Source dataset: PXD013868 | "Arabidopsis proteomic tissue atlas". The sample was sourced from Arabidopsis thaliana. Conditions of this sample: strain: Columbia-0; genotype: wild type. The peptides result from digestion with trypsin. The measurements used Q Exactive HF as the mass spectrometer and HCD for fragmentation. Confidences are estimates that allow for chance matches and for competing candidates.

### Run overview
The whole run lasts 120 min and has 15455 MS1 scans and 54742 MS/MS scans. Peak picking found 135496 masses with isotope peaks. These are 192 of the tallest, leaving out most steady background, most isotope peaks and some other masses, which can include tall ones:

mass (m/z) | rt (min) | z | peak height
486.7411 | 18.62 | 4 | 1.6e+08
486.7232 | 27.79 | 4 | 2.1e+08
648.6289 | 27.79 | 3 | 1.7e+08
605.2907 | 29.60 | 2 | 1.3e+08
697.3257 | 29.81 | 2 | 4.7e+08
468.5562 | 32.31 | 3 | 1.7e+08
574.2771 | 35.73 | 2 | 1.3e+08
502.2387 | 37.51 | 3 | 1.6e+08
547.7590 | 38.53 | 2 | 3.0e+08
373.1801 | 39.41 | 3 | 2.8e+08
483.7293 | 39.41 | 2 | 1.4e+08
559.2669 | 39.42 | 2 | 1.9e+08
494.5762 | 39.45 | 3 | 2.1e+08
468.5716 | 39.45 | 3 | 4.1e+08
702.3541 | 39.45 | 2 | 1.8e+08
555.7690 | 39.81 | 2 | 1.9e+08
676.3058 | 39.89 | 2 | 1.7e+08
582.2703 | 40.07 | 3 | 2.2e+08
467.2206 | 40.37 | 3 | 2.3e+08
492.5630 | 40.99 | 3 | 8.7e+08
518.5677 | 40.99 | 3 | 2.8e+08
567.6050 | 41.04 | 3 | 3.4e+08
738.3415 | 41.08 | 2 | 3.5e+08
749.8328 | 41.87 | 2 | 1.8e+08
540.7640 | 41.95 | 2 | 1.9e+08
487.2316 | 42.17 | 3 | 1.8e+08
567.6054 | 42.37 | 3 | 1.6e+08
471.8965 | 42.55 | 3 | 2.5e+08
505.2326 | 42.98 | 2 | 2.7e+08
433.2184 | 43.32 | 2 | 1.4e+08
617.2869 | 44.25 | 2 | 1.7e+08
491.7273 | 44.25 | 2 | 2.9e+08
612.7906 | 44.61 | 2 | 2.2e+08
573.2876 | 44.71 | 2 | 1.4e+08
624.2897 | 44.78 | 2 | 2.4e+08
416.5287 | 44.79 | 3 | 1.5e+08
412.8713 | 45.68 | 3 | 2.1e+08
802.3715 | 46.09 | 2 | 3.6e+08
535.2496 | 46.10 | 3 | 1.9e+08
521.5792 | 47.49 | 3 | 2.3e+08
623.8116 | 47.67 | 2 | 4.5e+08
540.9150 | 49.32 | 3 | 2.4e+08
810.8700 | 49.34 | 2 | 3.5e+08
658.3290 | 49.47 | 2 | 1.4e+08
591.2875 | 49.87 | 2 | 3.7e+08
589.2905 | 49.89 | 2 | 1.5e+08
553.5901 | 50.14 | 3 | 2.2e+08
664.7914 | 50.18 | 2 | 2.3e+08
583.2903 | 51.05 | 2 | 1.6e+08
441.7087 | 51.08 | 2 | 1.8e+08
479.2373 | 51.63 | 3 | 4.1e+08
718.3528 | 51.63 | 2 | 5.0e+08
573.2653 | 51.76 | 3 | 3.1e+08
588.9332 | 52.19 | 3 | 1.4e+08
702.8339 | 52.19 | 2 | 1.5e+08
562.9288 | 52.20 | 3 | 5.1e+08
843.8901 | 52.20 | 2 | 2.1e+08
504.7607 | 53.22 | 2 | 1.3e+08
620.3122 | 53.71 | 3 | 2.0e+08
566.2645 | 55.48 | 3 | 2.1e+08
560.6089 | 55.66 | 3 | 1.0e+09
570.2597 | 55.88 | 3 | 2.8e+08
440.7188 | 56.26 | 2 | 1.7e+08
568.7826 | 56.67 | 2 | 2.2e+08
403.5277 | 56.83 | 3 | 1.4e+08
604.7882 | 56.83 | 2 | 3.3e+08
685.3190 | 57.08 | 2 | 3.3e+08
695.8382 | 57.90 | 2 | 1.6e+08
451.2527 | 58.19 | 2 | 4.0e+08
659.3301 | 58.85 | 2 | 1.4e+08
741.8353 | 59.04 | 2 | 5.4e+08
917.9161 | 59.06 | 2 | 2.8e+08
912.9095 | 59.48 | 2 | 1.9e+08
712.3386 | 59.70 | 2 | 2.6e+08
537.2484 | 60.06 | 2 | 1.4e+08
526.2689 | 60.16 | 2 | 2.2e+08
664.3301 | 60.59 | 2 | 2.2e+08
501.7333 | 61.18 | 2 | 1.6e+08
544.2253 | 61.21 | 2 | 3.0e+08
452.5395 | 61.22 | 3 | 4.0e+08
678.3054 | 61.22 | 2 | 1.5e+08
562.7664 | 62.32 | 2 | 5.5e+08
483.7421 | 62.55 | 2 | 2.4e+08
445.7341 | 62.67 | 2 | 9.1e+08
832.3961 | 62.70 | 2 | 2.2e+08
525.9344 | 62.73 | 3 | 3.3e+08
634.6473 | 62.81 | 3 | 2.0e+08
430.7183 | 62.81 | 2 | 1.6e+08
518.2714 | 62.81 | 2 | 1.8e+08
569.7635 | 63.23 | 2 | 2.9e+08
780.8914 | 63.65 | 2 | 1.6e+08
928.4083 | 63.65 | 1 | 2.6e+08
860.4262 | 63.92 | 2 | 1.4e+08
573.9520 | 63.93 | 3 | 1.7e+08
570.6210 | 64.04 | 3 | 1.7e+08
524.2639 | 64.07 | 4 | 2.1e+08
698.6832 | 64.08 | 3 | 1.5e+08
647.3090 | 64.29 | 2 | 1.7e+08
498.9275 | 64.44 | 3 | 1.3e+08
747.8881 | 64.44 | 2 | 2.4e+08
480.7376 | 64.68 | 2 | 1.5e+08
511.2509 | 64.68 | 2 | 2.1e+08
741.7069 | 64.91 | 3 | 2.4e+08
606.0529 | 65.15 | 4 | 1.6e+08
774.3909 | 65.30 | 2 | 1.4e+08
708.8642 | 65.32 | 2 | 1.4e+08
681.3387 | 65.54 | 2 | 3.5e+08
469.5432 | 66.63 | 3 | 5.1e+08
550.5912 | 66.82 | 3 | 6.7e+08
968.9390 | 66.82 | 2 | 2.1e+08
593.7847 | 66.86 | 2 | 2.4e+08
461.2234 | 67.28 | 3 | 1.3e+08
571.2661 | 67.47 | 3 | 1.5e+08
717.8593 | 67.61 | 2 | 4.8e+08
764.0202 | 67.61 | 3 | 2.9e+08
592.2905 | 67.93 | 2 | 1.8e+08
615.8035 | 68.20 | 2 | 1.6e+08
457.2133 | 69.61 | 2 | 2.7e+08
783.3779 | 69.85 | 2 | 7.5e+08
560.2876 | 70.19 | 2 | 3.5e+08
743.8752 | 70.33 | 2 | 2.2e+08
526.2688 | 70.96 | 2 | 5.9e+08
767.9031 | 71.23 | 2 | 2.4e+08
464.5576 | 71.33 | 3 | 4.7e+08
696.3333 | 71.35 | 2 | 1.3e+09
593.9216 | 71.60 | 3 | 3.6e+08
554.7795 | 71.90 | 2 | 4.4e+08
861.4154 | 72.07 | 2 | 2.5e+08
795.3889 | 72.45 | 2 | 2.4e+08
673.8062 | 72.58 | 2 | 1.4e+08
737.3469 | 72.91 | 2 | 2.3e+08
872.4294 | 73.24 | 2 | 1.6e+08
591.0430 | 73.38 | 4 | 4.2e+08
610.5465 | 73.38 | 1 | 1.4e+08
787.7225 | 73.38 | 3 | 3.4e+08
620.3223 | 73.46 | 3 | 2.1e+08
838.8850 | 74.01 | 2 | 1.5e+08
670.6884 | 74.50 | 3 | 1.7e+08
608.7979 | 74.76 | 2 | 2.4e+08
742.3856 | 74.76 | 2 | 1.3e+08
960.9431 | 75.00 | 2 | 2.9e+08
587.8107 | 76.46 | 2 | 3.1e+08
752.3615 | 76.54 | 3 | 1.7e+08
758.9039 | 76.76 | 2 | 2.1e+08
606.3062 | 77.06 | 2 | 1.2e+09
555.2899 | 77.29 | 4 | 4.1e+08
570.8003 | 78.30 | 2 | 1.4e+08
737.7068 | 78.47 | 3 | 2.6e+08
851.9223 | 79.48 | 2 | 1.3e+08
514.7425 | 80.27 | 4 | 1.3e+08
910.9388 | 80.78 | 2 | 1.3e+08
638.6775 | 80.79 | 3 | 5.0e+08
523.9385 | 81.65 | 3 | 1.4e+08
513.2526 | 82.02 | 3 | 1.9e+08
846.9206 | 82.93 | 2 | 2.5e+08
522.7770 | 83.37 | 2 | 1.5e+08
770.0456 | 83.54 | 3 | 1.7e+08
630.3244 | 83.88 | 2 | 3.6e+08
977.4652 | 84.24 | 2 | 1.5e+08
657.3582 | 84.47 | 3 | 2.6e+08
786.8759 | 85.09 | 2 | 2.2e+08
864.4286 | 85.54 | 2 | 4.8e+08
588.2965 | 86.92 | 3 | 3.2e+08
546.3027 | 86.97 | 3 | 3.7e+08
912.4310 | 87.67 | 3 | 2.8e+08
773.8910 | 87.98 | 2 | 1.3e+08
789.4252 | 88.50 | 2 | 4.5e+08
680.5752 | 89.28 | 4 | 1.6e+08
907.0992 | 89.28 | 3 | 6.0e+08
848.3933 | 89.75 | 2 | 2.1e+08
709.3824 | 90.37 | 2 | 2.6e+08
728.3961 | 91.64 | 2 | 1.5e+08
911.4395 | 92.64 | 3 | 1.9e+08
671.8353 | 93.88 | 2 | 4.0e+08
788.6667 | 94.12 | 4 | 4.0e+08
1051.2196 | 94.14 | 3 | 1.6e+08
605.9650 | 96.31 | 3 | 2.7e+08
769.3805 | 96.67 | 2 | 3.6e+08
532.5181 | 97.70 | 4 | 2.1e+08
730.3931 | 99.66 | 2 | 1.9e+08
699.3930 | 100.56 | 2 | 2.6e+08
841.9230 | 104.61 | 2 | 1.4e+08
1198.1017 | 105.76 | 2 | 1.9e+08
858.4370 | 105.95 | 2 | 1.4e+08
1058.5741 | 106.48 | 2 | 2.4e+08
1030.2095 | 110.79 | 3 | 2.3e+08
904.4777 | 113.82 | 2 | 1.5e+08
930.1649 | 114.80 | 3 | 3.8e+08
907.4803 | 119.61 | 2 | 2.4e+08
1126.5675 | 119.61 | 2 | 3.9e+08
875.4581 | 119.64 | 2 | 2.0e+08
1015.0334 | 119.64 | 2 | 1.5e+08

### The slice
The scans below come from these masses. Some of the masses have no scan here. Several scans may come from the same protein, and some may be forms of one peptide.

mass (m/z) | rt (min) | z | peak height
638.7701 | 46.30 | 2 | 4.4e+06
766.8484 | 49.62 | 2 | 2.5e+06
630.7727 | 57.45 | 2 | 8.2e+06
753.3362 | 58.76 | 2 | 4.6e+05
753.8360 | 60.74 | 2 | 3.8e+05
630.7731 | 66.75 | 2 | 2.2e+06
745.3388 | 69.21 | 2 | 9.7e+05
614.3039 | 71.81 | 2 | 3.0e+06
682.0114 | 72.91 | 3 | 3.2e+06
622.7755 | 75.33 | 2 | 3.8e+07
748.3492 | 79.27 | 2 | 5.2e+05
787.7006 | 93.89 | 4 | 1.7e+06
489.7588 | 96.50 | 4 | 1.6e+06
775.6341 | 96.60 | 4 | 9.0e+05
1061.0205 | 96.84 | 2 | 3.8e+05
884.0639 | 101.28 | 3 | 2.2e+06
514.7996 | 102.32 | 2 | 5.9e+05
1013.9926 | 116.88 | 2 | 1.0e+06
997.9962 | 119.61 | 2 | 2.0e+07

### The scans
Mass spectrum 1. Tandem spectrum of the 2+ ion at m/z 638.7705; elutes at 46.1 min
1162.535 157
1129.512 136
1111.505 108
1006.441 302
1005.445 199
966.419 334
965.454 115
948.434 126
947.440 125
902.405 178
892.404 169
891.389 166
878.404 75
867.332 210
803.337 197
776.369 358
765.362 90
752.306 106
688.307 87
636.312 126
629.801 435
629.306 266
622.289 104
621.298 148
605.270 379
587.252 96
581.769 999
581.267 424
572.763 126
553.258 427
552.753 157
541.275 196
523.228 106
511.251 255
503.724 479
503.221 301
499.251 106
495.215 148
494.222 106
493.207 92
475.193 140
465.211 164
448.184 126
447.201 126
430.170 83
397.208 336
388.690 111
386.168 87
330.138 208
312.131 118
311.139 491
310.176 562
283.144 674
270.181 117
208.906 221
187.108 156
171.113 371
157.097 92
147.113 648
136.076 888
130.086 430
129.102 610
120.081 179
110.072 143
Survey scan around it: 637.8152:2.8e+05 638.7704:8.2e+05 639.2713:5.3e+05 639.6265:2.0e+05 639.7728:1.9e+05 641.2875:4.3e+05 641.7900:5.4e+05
What it could be:
* YFVDM(ox)PGEM(ox)R (90%)
Source protein: ABC transporter G family member 36 (ABCG36, Q9XIE2)
Fragment ions:
imm F 120.081
imm Y 136.076
a_2 283.144
b_2 311.139
y_8-NH3^2 475.193
y_5-CH4SO 541.275
y_5 605.270
y_6-CH4SO 688.307
y_6 752.306
y_7-CH4SO 803.337
y_7 867.332
b_8-CH4SO 891.389
y_8-CH4SO 902.405

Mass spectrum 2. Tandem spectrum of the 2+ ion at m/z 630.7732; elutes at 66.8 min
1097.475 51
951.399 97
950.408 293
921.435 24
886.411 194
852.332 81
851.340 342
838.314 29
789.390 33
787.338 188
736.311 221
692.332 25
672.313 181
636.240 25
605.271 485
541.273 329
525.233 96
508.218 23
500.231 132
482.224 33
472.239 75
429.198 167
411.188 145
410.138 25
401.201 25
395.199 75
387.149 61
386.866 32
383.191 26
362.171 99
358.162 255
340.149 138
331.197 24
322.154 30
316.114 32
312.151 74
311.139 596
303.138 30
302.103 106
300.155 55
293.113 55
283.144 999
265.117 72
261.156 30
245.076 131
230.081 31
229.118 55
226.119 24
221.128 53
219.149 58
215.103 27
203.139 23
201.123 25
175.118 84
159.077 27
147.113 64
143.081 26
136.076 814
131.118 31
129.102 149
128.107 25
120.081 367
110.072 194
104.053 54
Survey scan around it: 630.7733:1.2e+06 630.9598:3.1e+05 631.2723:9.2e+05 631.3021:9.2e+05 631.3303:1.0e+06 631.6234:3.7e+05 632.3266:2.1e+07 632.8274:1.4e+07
Compared with scan 1, this peptide measures about 15.99 Da lighter. The peaks in common include that scan's b_2 and y_5. Shifted by that mass: scan 1's y_6 to 736.311, y_7 to 851.340.
What it could be:
* YFVDMPGEM(ox)R (99%)
Source protein: ABC transporter G family member 36 (ABCG36, Q9XIE2)
Fragment ions:
imm M 104.053
imm F 120.081
imm Y 136.076
y_1 175.118
internal-VD 215.103
a_2 283.144
y_5^2 303.138
b_2 311.139
y_2 322.154
internal-FVD 362.171
y_4 508.218
b_4 525.233
y_5-CH4SO 541.273
y_5 605.271
y_6-CH4SO 672.313
y_6 736.311
y_7-CH4SO 787.338
y_7 851.340
y_8-CH4SO 886.411
y_8 950.408
y_9 1097.475

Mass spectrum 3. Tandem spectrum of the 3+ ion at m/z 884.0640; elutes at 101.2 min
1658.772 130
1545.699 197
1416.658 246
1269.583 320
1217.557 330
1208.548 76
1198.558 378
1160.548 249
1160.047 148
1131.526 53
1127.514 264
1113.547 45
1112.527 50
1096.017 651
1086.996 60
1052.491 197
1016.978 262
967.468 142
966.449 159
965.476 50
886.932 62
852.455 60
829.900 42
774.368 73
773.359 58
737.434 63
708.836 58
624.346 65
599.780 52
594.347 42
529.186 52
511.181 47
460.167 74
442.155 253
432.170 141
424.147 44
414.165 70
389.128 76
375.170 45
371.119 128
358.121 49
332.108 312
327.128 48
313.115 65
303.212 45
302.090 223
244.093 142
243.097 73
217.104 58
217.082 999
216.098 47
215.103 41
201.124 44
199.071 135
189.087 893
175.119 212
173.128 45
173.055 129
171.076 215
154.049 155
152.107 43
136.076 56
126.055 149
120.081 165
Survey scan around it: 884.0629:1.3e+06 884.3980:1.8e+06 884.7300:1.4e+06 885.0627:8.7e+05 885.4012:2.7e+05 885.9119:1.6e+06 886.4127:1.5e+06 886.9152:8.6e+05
What it could be:
* SEDGASATC(cam)LLEFAAC(cam)DDLSSFKR (99%)
Source protein: Zinc finger CCCH domain-containing protein 29 (At2g40140, Q9XEE6)
Fragment ions:
imm F 120.081
internal-DG 173.055
internal-LS-CO 173.128
y_1 175.119
a_2 189.087
b_2-H2O 199.071
internal-LS 201.124
internal-GAS 216.098
b_2 217.082
internal-DGA 244.093
y_2 303.212
b_3 332.108
b_4-H2O 371.119
internal-TC(cam)L 375.170
b_4 389.128
a_5 432.170
b_5-H2O 442.155
b_5 460.167
b_6-H2O 529.186
y_10^2 599.780
y_5 624.346
y_12^2 708.836
y_6 737.434
y_13^2 773.359
y_14^2 829.900
y_7 852.455
y_16^2 966.449
y_8 967.468
y_17^2 1016.978
y_18^2 1052.491
y_19-H2O^2 1086.996
y_19^2 1096.017
y_9 1127.514
y_20^2 1131.526
y_21^2 1160.047
y_21^2 isotope 1160.548
y_10 1198.558
y_22-H2O^2 1208.548
y_22^2 1217.557
y_11 1269.583
y_12 1416.658
y_13 1545.699
y_14 1658.772

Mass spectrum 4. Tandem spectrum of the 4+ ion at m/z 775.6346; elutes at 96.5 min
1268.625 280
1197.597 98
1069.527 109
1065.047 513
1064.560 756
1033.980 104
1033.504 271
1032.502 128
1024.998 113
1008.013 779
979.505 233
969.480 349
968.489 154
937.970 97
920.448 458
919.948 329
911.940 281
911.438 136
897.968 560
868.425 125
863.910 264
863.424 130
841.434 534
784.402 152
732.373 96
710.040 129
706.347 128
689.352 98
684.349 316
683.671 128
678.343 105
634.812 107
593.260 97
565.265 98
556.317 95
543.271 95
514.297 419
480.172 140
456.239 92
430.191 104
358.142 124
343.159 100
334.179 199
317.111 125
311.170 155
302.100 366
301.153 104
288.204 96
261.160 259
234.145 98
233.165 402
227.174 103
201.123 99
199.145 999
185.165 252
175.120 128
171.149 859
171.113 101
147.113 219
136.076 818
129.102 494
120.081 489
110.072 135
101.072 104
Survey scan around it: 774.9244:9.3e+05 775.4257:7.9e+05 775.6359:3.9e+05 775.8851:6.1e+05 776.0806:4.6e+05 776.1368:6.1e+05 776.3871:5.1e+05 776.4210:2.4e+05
What it could be:
* YSGGDLLGVTAQVIDM(ox)PHSYLNTHPEIR (90%)
Source protein: Uncharacterized protein (C24_LOCUS15404, A0A5S9XJW3)
Fragment ions:
imm Q 101.072
imm H 110.072
imm Y 136.076
y_1 175.120
y_2 288.204
internal-TAQ 301.153
internal-SGGD 317.111
internal-GGDL 343.159
y_11^3 456.239
b_5 480.172
y_4 514.297
a_6 565.265
b_6 593.260
a_7 678.343
y_17^3 689.352
b_7 706.347
y_12^2 732.373
y_15-NH3^2 911.438
y_15-NH3^2 isotope 911.940
y_15^2 919.948
y_15^2 isotope 920.448
y_16^2 969.480
y_27^3 979.505
y_17-NH3^2 1024.998
y_17^2 1033.504
y_21^2 1197.597

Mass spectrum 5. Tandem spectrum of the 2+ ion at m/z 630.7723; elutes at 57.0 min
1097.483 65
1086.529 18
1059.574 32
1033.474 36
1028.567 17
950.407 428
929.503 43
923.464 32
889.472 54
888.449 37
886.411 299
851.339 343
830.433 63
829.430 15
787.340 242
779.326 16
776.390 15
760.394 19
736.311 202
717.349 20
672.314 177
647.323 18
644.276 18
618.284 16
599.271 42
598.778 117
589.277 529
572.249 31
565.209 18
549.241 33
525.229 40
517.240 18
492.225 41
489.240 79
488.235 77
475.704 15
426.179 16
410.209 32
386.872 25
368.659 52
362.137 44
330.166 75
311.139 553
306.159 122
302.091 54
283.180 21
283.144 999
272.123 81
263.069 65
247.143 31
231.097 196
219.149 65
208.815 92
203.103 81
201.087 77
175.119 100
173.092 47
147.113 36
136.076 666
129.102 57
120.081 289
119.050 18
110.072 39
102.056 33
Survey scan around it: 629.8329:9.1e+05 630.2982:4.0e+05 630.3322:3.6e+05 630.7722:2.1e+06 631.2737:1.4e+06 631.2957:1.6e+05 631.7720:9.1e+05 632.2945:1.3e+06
The same precursor as scan 2, but 10 min earlier. A modification may sit on another residue here, which would move the fragments between the two sites. Recurring here: that scan's b_2, b_4, y_1, y_6, y_7, y_8 and y_9.
What it could be:
* YFVDM(ox)PGEMR (99%)
Source protein: ABC transporter G family member 36 (ABCG36, Q9XIE2)
Fragment ions:
imm E 102.056
imm F 120.081
imm Y 136.076
y_1 175.119
internal-FV-CO 219.149
internal-FV 247.143
internal-DM(ox) 263.069
a_2 283.144
y_2 306.159
b_2 311.139
internal-VDM(ox) 362.137
y_6^2 368.659
b_3 410.209
y_8^2 475.704
y_4 492.225
y_9-CH4SO^2 517.240
b_4 525.229
y_9^2 549.241
y_5-NH3 572.249
y_5 589.277
precursor-CH4SO^2 598.778
y_6-CH4SO 672.314
y_6 736.311
y_7-CH4SO 787.340
y_7 851.339
y_8-CH4SO 886.411
y_8 950.407
y_9-CH4SO 1033.474
y_9 1097.483

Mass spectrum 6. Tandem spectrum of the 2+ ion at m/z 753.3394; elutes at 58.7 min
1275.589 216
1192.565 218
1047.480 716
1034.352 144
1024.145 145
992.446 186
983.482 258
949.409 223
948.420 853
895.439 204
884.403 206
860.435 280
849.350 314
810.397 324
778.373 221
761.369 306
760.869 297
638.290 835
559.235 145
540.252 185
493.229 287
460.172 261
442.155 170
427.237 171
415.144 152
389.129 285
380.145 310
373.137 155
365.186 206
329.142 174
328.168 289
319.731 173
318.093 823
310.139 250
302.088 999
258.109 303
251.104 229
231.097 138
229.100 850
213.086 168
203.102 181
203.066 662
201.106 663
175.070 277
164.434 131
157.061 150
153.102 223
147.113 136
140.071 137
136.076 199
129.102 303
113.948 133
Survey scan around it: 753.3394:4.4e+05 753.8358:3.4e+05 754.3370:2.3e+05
What it could be:
* ETPMVVDNM(ox)YYK (90%)
Source protein: Peroxidase 21 (PER21, Q42580)
Fragment ions:
y_1-H2O 129.102
imm Y 136.076
y_1 147.113
a_2 203.102
b_2-H2O 213.086
b_2 231.097
b_3-H2O 310.139
internal-PMV 328.168
internal-PMVV 427.237
b_5-H2O 540.252
y_10^2 638.290
y_6 849.350
y_7 948.420
y_8-CH4SO 983.482
y_8 1047.480

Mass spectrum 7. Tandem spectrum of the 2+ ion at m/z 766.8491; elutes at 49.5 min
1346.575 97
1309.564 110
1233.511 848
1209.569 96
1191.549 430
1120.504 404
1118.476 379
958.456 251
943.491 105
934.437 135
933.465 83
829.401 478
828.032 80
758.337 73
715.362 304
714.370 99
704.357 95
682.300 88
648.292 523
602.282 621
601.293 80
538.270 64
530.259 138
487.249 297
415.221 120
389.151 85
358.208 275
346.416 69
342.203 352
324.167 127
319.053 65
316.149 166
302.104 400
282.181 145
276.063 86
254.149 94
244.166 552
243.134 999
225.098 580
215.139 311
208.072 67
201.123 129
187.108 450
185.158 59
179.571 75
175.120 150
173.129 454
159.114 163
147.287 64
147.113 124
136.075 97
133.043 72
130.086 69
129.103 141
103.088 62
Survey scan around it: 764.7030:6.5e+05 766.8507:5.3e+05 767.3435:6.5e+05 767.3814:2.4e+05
What it could be:
* VSIDC(cam)ENIDENPK (99%)
Source protein: F-box/LRR-repeat protein At3g59190 (At3g59190, Q1PED9)
Fragment ions:
y_1-H2O 129.103
y_1-NH3 130.086
imm C(cam) 133.043
y_1 147.113
a_2 159.114
internal-SI-CO 173.129
b_2 187.108
internal-SI 201.123
y_2 244.166
internal-DC(cam) 276.063
b_3-H2O 282.181
internal-SID 316.149
y_3 358.208
internal-IDC(cam) 389.151
b_4 415.221
y_4 487.249
y_5 602.282
y_6 715.362
precursor-NH3^2 758.337
y_7 829.401
y_8 958.456
y_9 1118.476
y_10 1233.511
y_11 1346.575
Likely co-fragmented peptide: LEVAGETESDLNQK (2+), giving b_2 243.134, b_3 342.203, y_6 704.357, y_10 1120.504, y_11 1191.549

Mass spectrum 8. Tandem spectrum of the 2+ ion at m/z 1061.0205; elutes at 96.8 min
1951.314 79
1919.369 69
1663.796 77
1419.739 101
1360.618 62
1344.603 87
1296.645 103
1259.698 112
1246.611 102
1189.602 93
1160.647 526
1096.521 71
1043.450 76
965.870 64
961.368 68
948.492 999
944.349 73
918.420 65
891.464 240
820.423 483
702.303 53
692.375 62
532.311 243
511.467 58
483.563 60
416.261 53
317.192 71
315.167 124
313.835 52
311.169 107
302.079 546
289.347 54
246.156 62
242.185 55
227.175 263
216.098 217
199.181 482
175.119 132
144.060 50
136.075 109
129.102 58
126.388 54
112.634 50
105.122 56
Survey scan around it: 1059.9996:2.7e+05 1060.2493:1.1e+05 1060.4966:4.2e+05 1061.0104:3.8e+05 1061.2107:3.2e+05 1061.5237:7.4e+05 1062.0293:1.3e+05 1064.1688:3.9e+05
What it could be:
* NTLEDEC(cam)VVLGAGAFEVAAR (50%)
* NTIEDEC(cam)VVLGAGAFEVAAR (50%)
The I/L forms fit the peaks equally well.
Source protein: T-complex protein 1 subunit zeta 1 (CCT6A, Q9M888) (or a close relative)
Fragment ions, assuming the first:
y_1 175.119
b_2 216.098
y_2 246.156
b_3-H2O 311.169
y_3 317.192
y_4 416.261
y_6 692.375
b_6 702.303
y_8 820.423
y_9 891.464
b_8-NH3 944.349
y_10 948.492
b_9-NH3 1043.450
y_12 1160.647
y_13 1259.698
y_14 1419.739
y_16 1663.796

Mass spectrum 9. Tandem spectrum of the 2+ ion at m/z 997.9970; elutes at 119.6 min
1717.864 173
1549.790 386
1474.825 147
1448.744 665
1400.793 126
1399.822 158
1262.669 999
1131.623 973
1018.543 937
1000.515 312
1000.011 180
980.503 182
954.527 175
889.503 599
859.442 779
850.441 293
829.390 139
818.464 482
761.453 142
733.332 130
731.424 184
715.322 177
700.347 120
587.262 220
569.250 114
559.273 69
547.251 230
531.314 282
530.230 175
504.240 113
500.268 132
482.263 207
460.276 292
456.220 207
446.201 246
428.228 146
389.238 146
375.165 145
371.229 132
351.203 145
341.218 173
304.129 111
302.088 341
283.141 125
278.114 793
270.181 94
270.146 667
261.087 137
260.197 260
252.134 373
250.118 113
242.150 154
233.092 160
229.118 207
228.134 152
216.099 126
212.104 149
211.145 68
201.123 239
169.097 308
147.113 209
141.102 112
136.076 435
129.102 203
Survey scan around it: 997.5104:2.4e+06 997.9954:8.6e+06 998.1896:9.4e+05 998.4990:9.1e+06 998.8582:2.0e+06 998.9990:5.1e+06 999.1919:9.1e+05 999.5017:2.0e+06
What it could be:
* YNPATWMLEASSLAAELK (99%)
Source protein: ABC transporter G family member 36 (ABCG36, Q9XIE2) (or a close relative)
Fragment ions:
y_1-H2O 129.102
imm Y 136.076
internal-PA-CO 141.102
y_1 147.113
internal-PA 169.097
internal-SL 201.123
internal-NP 212.104
a_2 250.118
internal-PAT-H2O 252.134
y_2 260.197
b_2-NH3 261.087
internal-PAT 270.146
b_2 278.114
internal-NPA 283.141
y_3-H2O 371.229
b_3 375.165
y_3 389.238
b_4 446.201
y_4 460.276
b_5-NH3 530.230
y_5 531.314
b_5 547.251
internal-PATWM 587.262
internal-PATWML 700.347
b_6-H2O 715.322
y_7 731.424
b_6 733.332
y_8 818.464
y_16-H2O^2 850.441
y_16^2 859.442
y_9 889.503
y_10 1018.543
y_11 1131.623
y_12 1262.669
y_13 1448.744
y_14 1549.790
y_16 1717.864

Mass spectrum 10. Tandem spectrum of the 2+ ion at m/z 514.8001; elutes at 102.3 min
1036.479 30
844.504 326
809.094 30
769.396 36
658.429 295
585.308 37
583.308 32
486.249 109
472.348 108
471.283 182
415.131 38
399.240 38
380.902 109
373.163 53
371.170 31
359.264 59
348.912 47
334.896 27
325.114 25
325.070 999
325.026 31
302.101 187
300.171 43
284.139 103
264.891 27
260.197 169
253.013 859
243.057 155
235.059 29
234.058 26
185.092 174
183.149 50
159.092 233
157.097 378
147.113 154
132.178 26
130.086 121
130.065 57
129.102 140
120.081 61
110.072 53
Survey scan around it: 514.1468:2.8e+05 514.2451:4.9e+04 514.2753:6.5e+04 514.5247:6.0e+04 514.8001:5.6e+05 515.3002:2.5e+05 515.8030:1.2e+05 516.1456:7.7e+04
What it could be:
* SPWWLVIK (99%)
Source protein: N-acyl-aliphatic-L-amino acid amidohydrolase (F20D10.340, Q9SZM2)
Fragment ions:
y_1-H2O 129.102
y_1-NH3 130.086
y_1 147.113
a_2 157.097
imm W 159.092
b_2 185.092
y_2 260.197
y_3 359.264
b_3 371.170
internal-WLV 399.240
y_7^2 471.283
y_4 472.348
internal-WWL 486.249
y_5 658.429
b_6 769.396
y_6 844.504

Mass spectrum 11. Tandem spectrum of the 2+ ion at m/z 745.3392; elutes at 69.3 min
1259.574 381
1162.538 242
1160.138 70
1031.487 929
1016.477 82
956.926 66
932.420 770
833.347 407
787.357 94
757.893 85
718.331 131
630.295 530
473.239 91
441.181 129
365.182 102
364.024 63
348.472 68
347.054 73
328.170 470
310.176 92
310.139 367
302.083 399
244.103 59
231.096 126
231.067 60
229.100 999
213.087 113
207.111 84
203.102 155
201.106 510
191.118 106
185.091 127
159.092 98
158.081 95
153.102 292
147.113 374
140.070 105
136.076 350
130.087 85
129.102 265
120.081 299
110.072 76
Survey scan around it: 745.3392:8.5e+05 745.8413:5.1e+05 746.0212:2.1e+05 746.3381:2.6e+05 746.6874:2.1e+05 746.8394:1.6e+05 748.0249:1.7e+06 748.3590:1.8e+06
Against scan 6, the neutral mass is about 16.00 Da lighter. Shared peaks include scan 6's b_2 and y_1. Moved by the same mass, divided by the ion's charge: scan 6's y_6 to 833.347, y_7 to 932.420, y_8 to 1031.487, y_10^2 to 630.295.
What it could be:
* ETPMVVDNMYYK (99%)
Source protein: Peroxidase 21 (PER21, Q42580)
Fragment ions:
y_1-H2O 129.102
y_1-NH3 130.087
imm Y 136.076
y_1 147.113
internal-PM-CO 201.106
a_2 203.102
b_2-H2O 213.087
internal-PM 229.100
b_2 231.096
b_3-H2O 310.139
y_2 310.176
internal-PMV 328.170
b_4-H2O 441.181
y_3 473.239
y_10^2 630.295
y_5 718.331
y_6 833.347
y_7 932.420
y_8 1031.487
y_9 1162.538
y_10 1259.574

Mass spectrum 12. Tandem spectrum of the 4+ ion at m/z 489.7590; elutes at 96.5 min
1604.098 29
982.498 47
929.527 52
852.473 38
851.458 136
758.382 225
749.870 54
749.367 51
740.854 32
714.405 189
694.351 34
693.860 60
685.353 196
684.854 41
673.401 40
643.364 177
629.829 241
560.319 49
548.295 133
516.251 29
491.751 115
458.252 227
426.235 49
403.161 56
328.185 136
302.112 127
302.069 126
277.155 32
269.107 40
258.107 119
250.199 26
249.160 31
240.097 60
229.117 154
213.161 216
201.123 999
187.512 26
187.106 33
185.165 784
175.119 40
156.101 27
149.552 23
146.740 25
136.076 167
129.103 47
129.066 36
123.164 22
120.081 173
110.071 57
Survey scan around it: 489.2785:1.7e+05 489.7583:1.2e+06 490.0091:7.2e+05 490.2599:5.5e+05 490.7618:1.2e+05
What it could be:
* LVDIEQYLMHAGKPWR (99%)
Source protein: DNA-repair protein XRCC1 (XRCC1, Q24JK4)
Fragment ions:
imm H 110.071
internal-AG 129.066
imm Y 136.076
y_1 175.119
a_2 185.165
internal-DI-CO 201.123
b_2 213.161
internal-DI 229.117
internal-EQ-H2O 240.097
internal-YL-CO 249.160
internal-EQ 258.107
internal-MH 269.107
internal-YL 277.155
b_3 328.185
y_7^2 426.235
y_3 458.252
y_8^2 491.751
y_9^2 548.295
y_10^2 629.829
y_5 643.364
y_11-NH3^2 685.353
y_11^2 693.860
y_6 714.405
y_12-H2O^2 749.367
y_12-NH3^2 749.870
y_12^2 758.382
y_7 851.458
y_8 982.498

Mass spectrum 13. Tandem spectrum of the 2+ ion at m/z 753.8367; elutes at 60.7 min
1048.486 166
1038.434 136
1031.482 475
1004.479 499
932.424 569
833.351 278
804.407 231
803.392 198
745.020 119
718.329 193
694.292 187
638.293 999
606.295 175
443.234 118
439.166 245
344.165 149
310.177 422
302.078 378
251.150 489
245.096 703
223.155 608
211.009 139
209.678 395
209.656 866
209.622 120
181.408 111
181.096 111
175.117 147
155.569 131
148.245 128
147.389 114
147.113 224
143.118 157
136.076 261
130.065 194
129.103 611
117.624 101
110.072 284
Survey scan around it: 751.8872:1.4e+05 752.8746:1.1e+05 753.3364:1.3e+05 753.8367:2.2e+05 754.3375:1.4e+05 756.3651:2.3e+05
What it could be:
* ETPM(ox)VVDNMYYK picked at isotope +1 (99%)
Source protein: Peroxidase 21 (PER21, Q42580)
Fragment ions:
y_1-H2O 129.103
imm Y 136.076
y_1 147.113
y_2 310.177
internal-PM(ox)V 344.165
internal-PM(ox)VV 443.234
y_10-CH4SO^2 606.295
y_10^2 638.293
y_5 718.329
y_6 833.351
y_7 932.424
y_8 1031.482

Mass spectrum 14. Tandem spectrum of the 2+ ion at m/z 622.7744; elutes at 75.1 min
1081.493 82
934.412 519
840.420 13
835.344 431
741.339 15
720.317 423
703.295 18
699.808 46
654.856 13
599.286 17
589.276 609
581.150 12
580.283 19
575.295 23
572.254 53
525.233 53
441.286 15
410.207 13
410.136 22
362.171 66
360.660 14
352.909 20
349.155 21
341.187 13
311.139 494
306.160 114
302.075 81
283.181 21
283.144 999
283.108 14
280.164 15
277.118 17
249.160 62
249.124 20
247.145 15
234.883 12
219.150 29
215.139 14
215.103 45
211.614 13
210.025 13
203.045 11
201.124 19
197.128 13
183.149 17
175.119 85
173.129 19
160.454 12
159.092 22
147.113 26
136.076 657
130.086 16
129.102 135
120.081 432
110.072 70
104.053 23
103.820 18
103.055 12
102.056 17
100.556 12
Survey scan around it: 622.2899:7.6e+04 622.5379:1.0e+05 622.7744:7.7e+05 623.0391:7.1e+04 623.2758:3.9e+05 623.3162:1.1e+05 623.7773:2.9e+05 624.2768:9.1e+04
Relative to scan 5, the neutral mass is about 16.00 Da lighter. Shared peaks include that scan's b_2, b_3, b_4, y_1, y_2 and y_5. Shifted by that mass, divided by the ion's charge: scan 5's y_6 to 720.317, y_6^2 to 360.660, y_7 to 835.344, y_8 to 934.412.
What it could be:
* YFVDMPGEMR (99%)
Source protein: ABC transporter G family member 36 (ABCG36, Q9XIE2)
Fragment ions:
imm E 102.056
imm M 104.053
imm F 120.081
imm Y 136.076
y_1 175.119
internal-VD 215.103
internal-FV-CO 219.150
internal-FV 247.145
a_2 283.144
y_2 306.160
b_2 311.139
y_6^2 360.660
internal-FVD 362.171
b_3 410.207
b_4 525.233
y_5-NH3 572.254
y_5 589.276
y_6-NH3 703.295
y_6 720.317
y_7 835.344
y_8 934.412

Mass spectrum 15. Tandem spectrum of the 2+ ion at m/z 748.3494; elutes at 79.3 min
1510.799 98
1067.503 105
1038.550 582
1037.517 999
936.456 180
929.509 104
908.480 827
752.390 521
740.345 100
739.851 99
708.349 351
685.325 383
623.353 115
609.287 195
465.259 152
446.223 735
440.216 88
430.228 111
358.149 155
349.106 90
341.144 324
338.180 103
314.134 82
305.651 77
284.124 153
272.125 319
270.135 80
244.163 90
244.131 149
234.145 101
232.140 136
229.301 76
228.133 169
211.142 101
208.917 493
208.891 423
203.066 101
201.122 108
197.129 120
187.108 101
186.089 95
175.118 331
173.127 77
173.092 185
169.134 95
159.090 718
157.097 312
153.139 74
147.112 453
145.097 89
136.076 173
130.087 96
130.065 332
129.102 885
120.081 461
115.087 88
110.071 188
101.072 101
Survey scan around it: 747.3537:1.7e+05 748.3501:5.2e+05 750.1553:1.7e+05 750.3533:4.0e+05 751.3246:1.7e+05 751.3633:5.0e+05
What it could be:
* WGNAMDIVYPDSK (99%)
Source protein: tRNA (cytosine(38)-C(5))-methyltransferase 2 (DNMT2, F4JWT7)
Fragment ions:
y_1-H2O 129.102
y_1-NH3 130.087
imm Y 136.076
y_1 147.112
imm W 159.090
y_2 234.145
b_3 358.149
y_4 446.223
y_5 609.287
y_6 708.349
y_8 936.456
y_9 1067.503
Likely co-fragmented peptide: GVDSVEGVEATLYR (2+), giving b_2 157.097, y_1 175.118, b_3 272.125, y_2 338.180, y_5 623.353, y_6 752.390, y_8 908.480, y_9 1037.517

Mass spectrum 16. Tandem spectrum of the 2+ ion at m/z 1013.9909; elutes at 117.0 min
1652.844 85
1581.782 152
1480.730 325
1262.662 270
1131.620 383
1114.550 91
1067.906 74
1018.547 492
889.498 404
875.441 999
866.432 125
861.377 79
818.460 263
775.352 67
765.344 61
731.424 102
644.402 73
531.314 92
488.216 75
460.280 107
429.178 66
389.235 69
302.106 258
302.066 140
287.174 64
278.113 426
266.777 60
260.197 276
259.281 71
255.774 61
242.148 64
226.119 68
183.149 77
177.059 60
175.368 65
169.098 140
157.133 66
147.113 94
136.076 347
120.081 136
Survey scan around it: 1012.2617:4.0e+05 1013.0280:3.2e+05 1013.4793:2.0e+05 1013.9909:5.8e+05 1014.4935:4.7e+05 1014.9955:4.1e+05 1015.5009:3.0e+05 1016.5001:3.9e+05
Compared with scan 9, this peptide measures about 31.99 Da heavier. Recurring here: scan 9's y_4, y_5, y_7, y_8, y_9, y_10, y_11 and y_12. Moved by the same mass, divided by the ion's charge: scan 9's y_13 to 1480.730, y_14 to 1581.782, y_16^2 to 875.441.
What it could be:
* YNPATW(diox)MLEASSLAAELK (90%)
Source protein: ABC transporter G family member 36 (ABCG36, Q9XIE2) (or a close relative)
Fragment ions:
imm Y 136.076
y_1 147.113
internal-PA 169.098
y_2 260.197
b_2 278.113
y_3 389.235
b_4-NH3 429.178
y_4 460.280
internal-PATW(diox) 488.216
y_5 531.314
y_6 644.402
y_7 731.424
y_8 818.460
y_16-H2O^2 866.432
y_16^2 875.441
y_9 889.498
y_10 1018.547
y_11 1131.620
y_12 1262.662
y_13 1480.730
y_14 1581.782
y_15 1652.844

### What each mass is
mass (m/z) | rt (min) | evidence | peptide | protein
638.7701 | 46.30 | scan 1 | YFVDM(ox)PGEM(ox)R | ABCG36
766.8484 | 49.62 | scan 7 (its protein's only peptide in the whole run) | VSIDC(cam)ENIDENPK | At3g59190 (rests on one peptide)
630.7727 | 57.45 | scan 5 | YFVDM(ox)PGEMR | ABCG36
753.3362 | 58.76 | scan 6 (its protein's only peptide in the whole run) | ETPMVVDNM(ox)YYK | PER21 (rests on one peptide)
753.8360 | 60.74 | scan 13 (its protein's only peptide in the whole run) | ETPM(ox)VVDNMYYK picked at isotope +1 | PER21 (rests on one peptide)
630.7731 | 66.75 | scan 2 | YFVDMPGEM(ox)R | ABCG36
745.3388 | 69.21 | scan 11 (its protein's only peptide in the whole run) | ETPMVVDNMYYK | PER21 (rests on one peptide)
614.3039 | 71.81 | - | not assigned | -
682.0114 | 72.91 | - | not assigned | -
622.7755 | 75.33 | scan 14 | YFVDMPGEMR | ABCG36
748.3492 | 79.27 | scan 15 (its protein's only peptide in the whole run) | WGNAMDIVYPDSK | DNMT2 (rests on one peptide)
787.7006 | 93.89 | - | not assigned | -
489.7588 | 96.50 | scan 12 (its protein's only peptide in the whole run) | LVDIEQYLMHAGKPWR | XRCC1 (rests on one peptide)
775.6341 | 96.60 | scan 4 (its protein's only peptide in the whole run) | YSGGDLLGVTAQVIDM(ox)PHSYLNTHPEIR | Uncharacterized protein (A0A5S9XJW3) (rests on one peptide)
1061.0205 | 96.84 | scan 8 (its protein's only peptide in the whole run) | NTLEDEC(cam)VVLGAGAFEVAAR (I or L uncertain) | CCT6A (or a close relative) (rests on one peptide)
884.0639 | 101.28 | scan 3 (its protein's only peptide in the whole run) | SEDGASATC(cam)LLEFAAC(cam)DDLSSFKR | At2g40140 (rests on one peptide)
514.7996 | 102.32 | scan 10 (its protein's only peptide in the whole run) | SPWWLVIK | F20D10.340 (rests on one peptide)
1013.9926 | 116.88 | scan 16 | YNPATW(diox)MLEASSLAAELK | ABCG36 (or a close relative)
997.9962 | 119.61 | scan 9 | YNPATWMLEASSLAAELK | ABCG36 (or a close relative)

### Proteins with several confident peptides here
- Scans 1, 2, 5, 9, 14 and 16: 2 peptides of ABC transporter G family member 36 (ABCG36, Q9XIE2). These scans cover residues 874-883 and 1128-1145 of its 1469 residues. 1 of the peptides could also come from a close relative.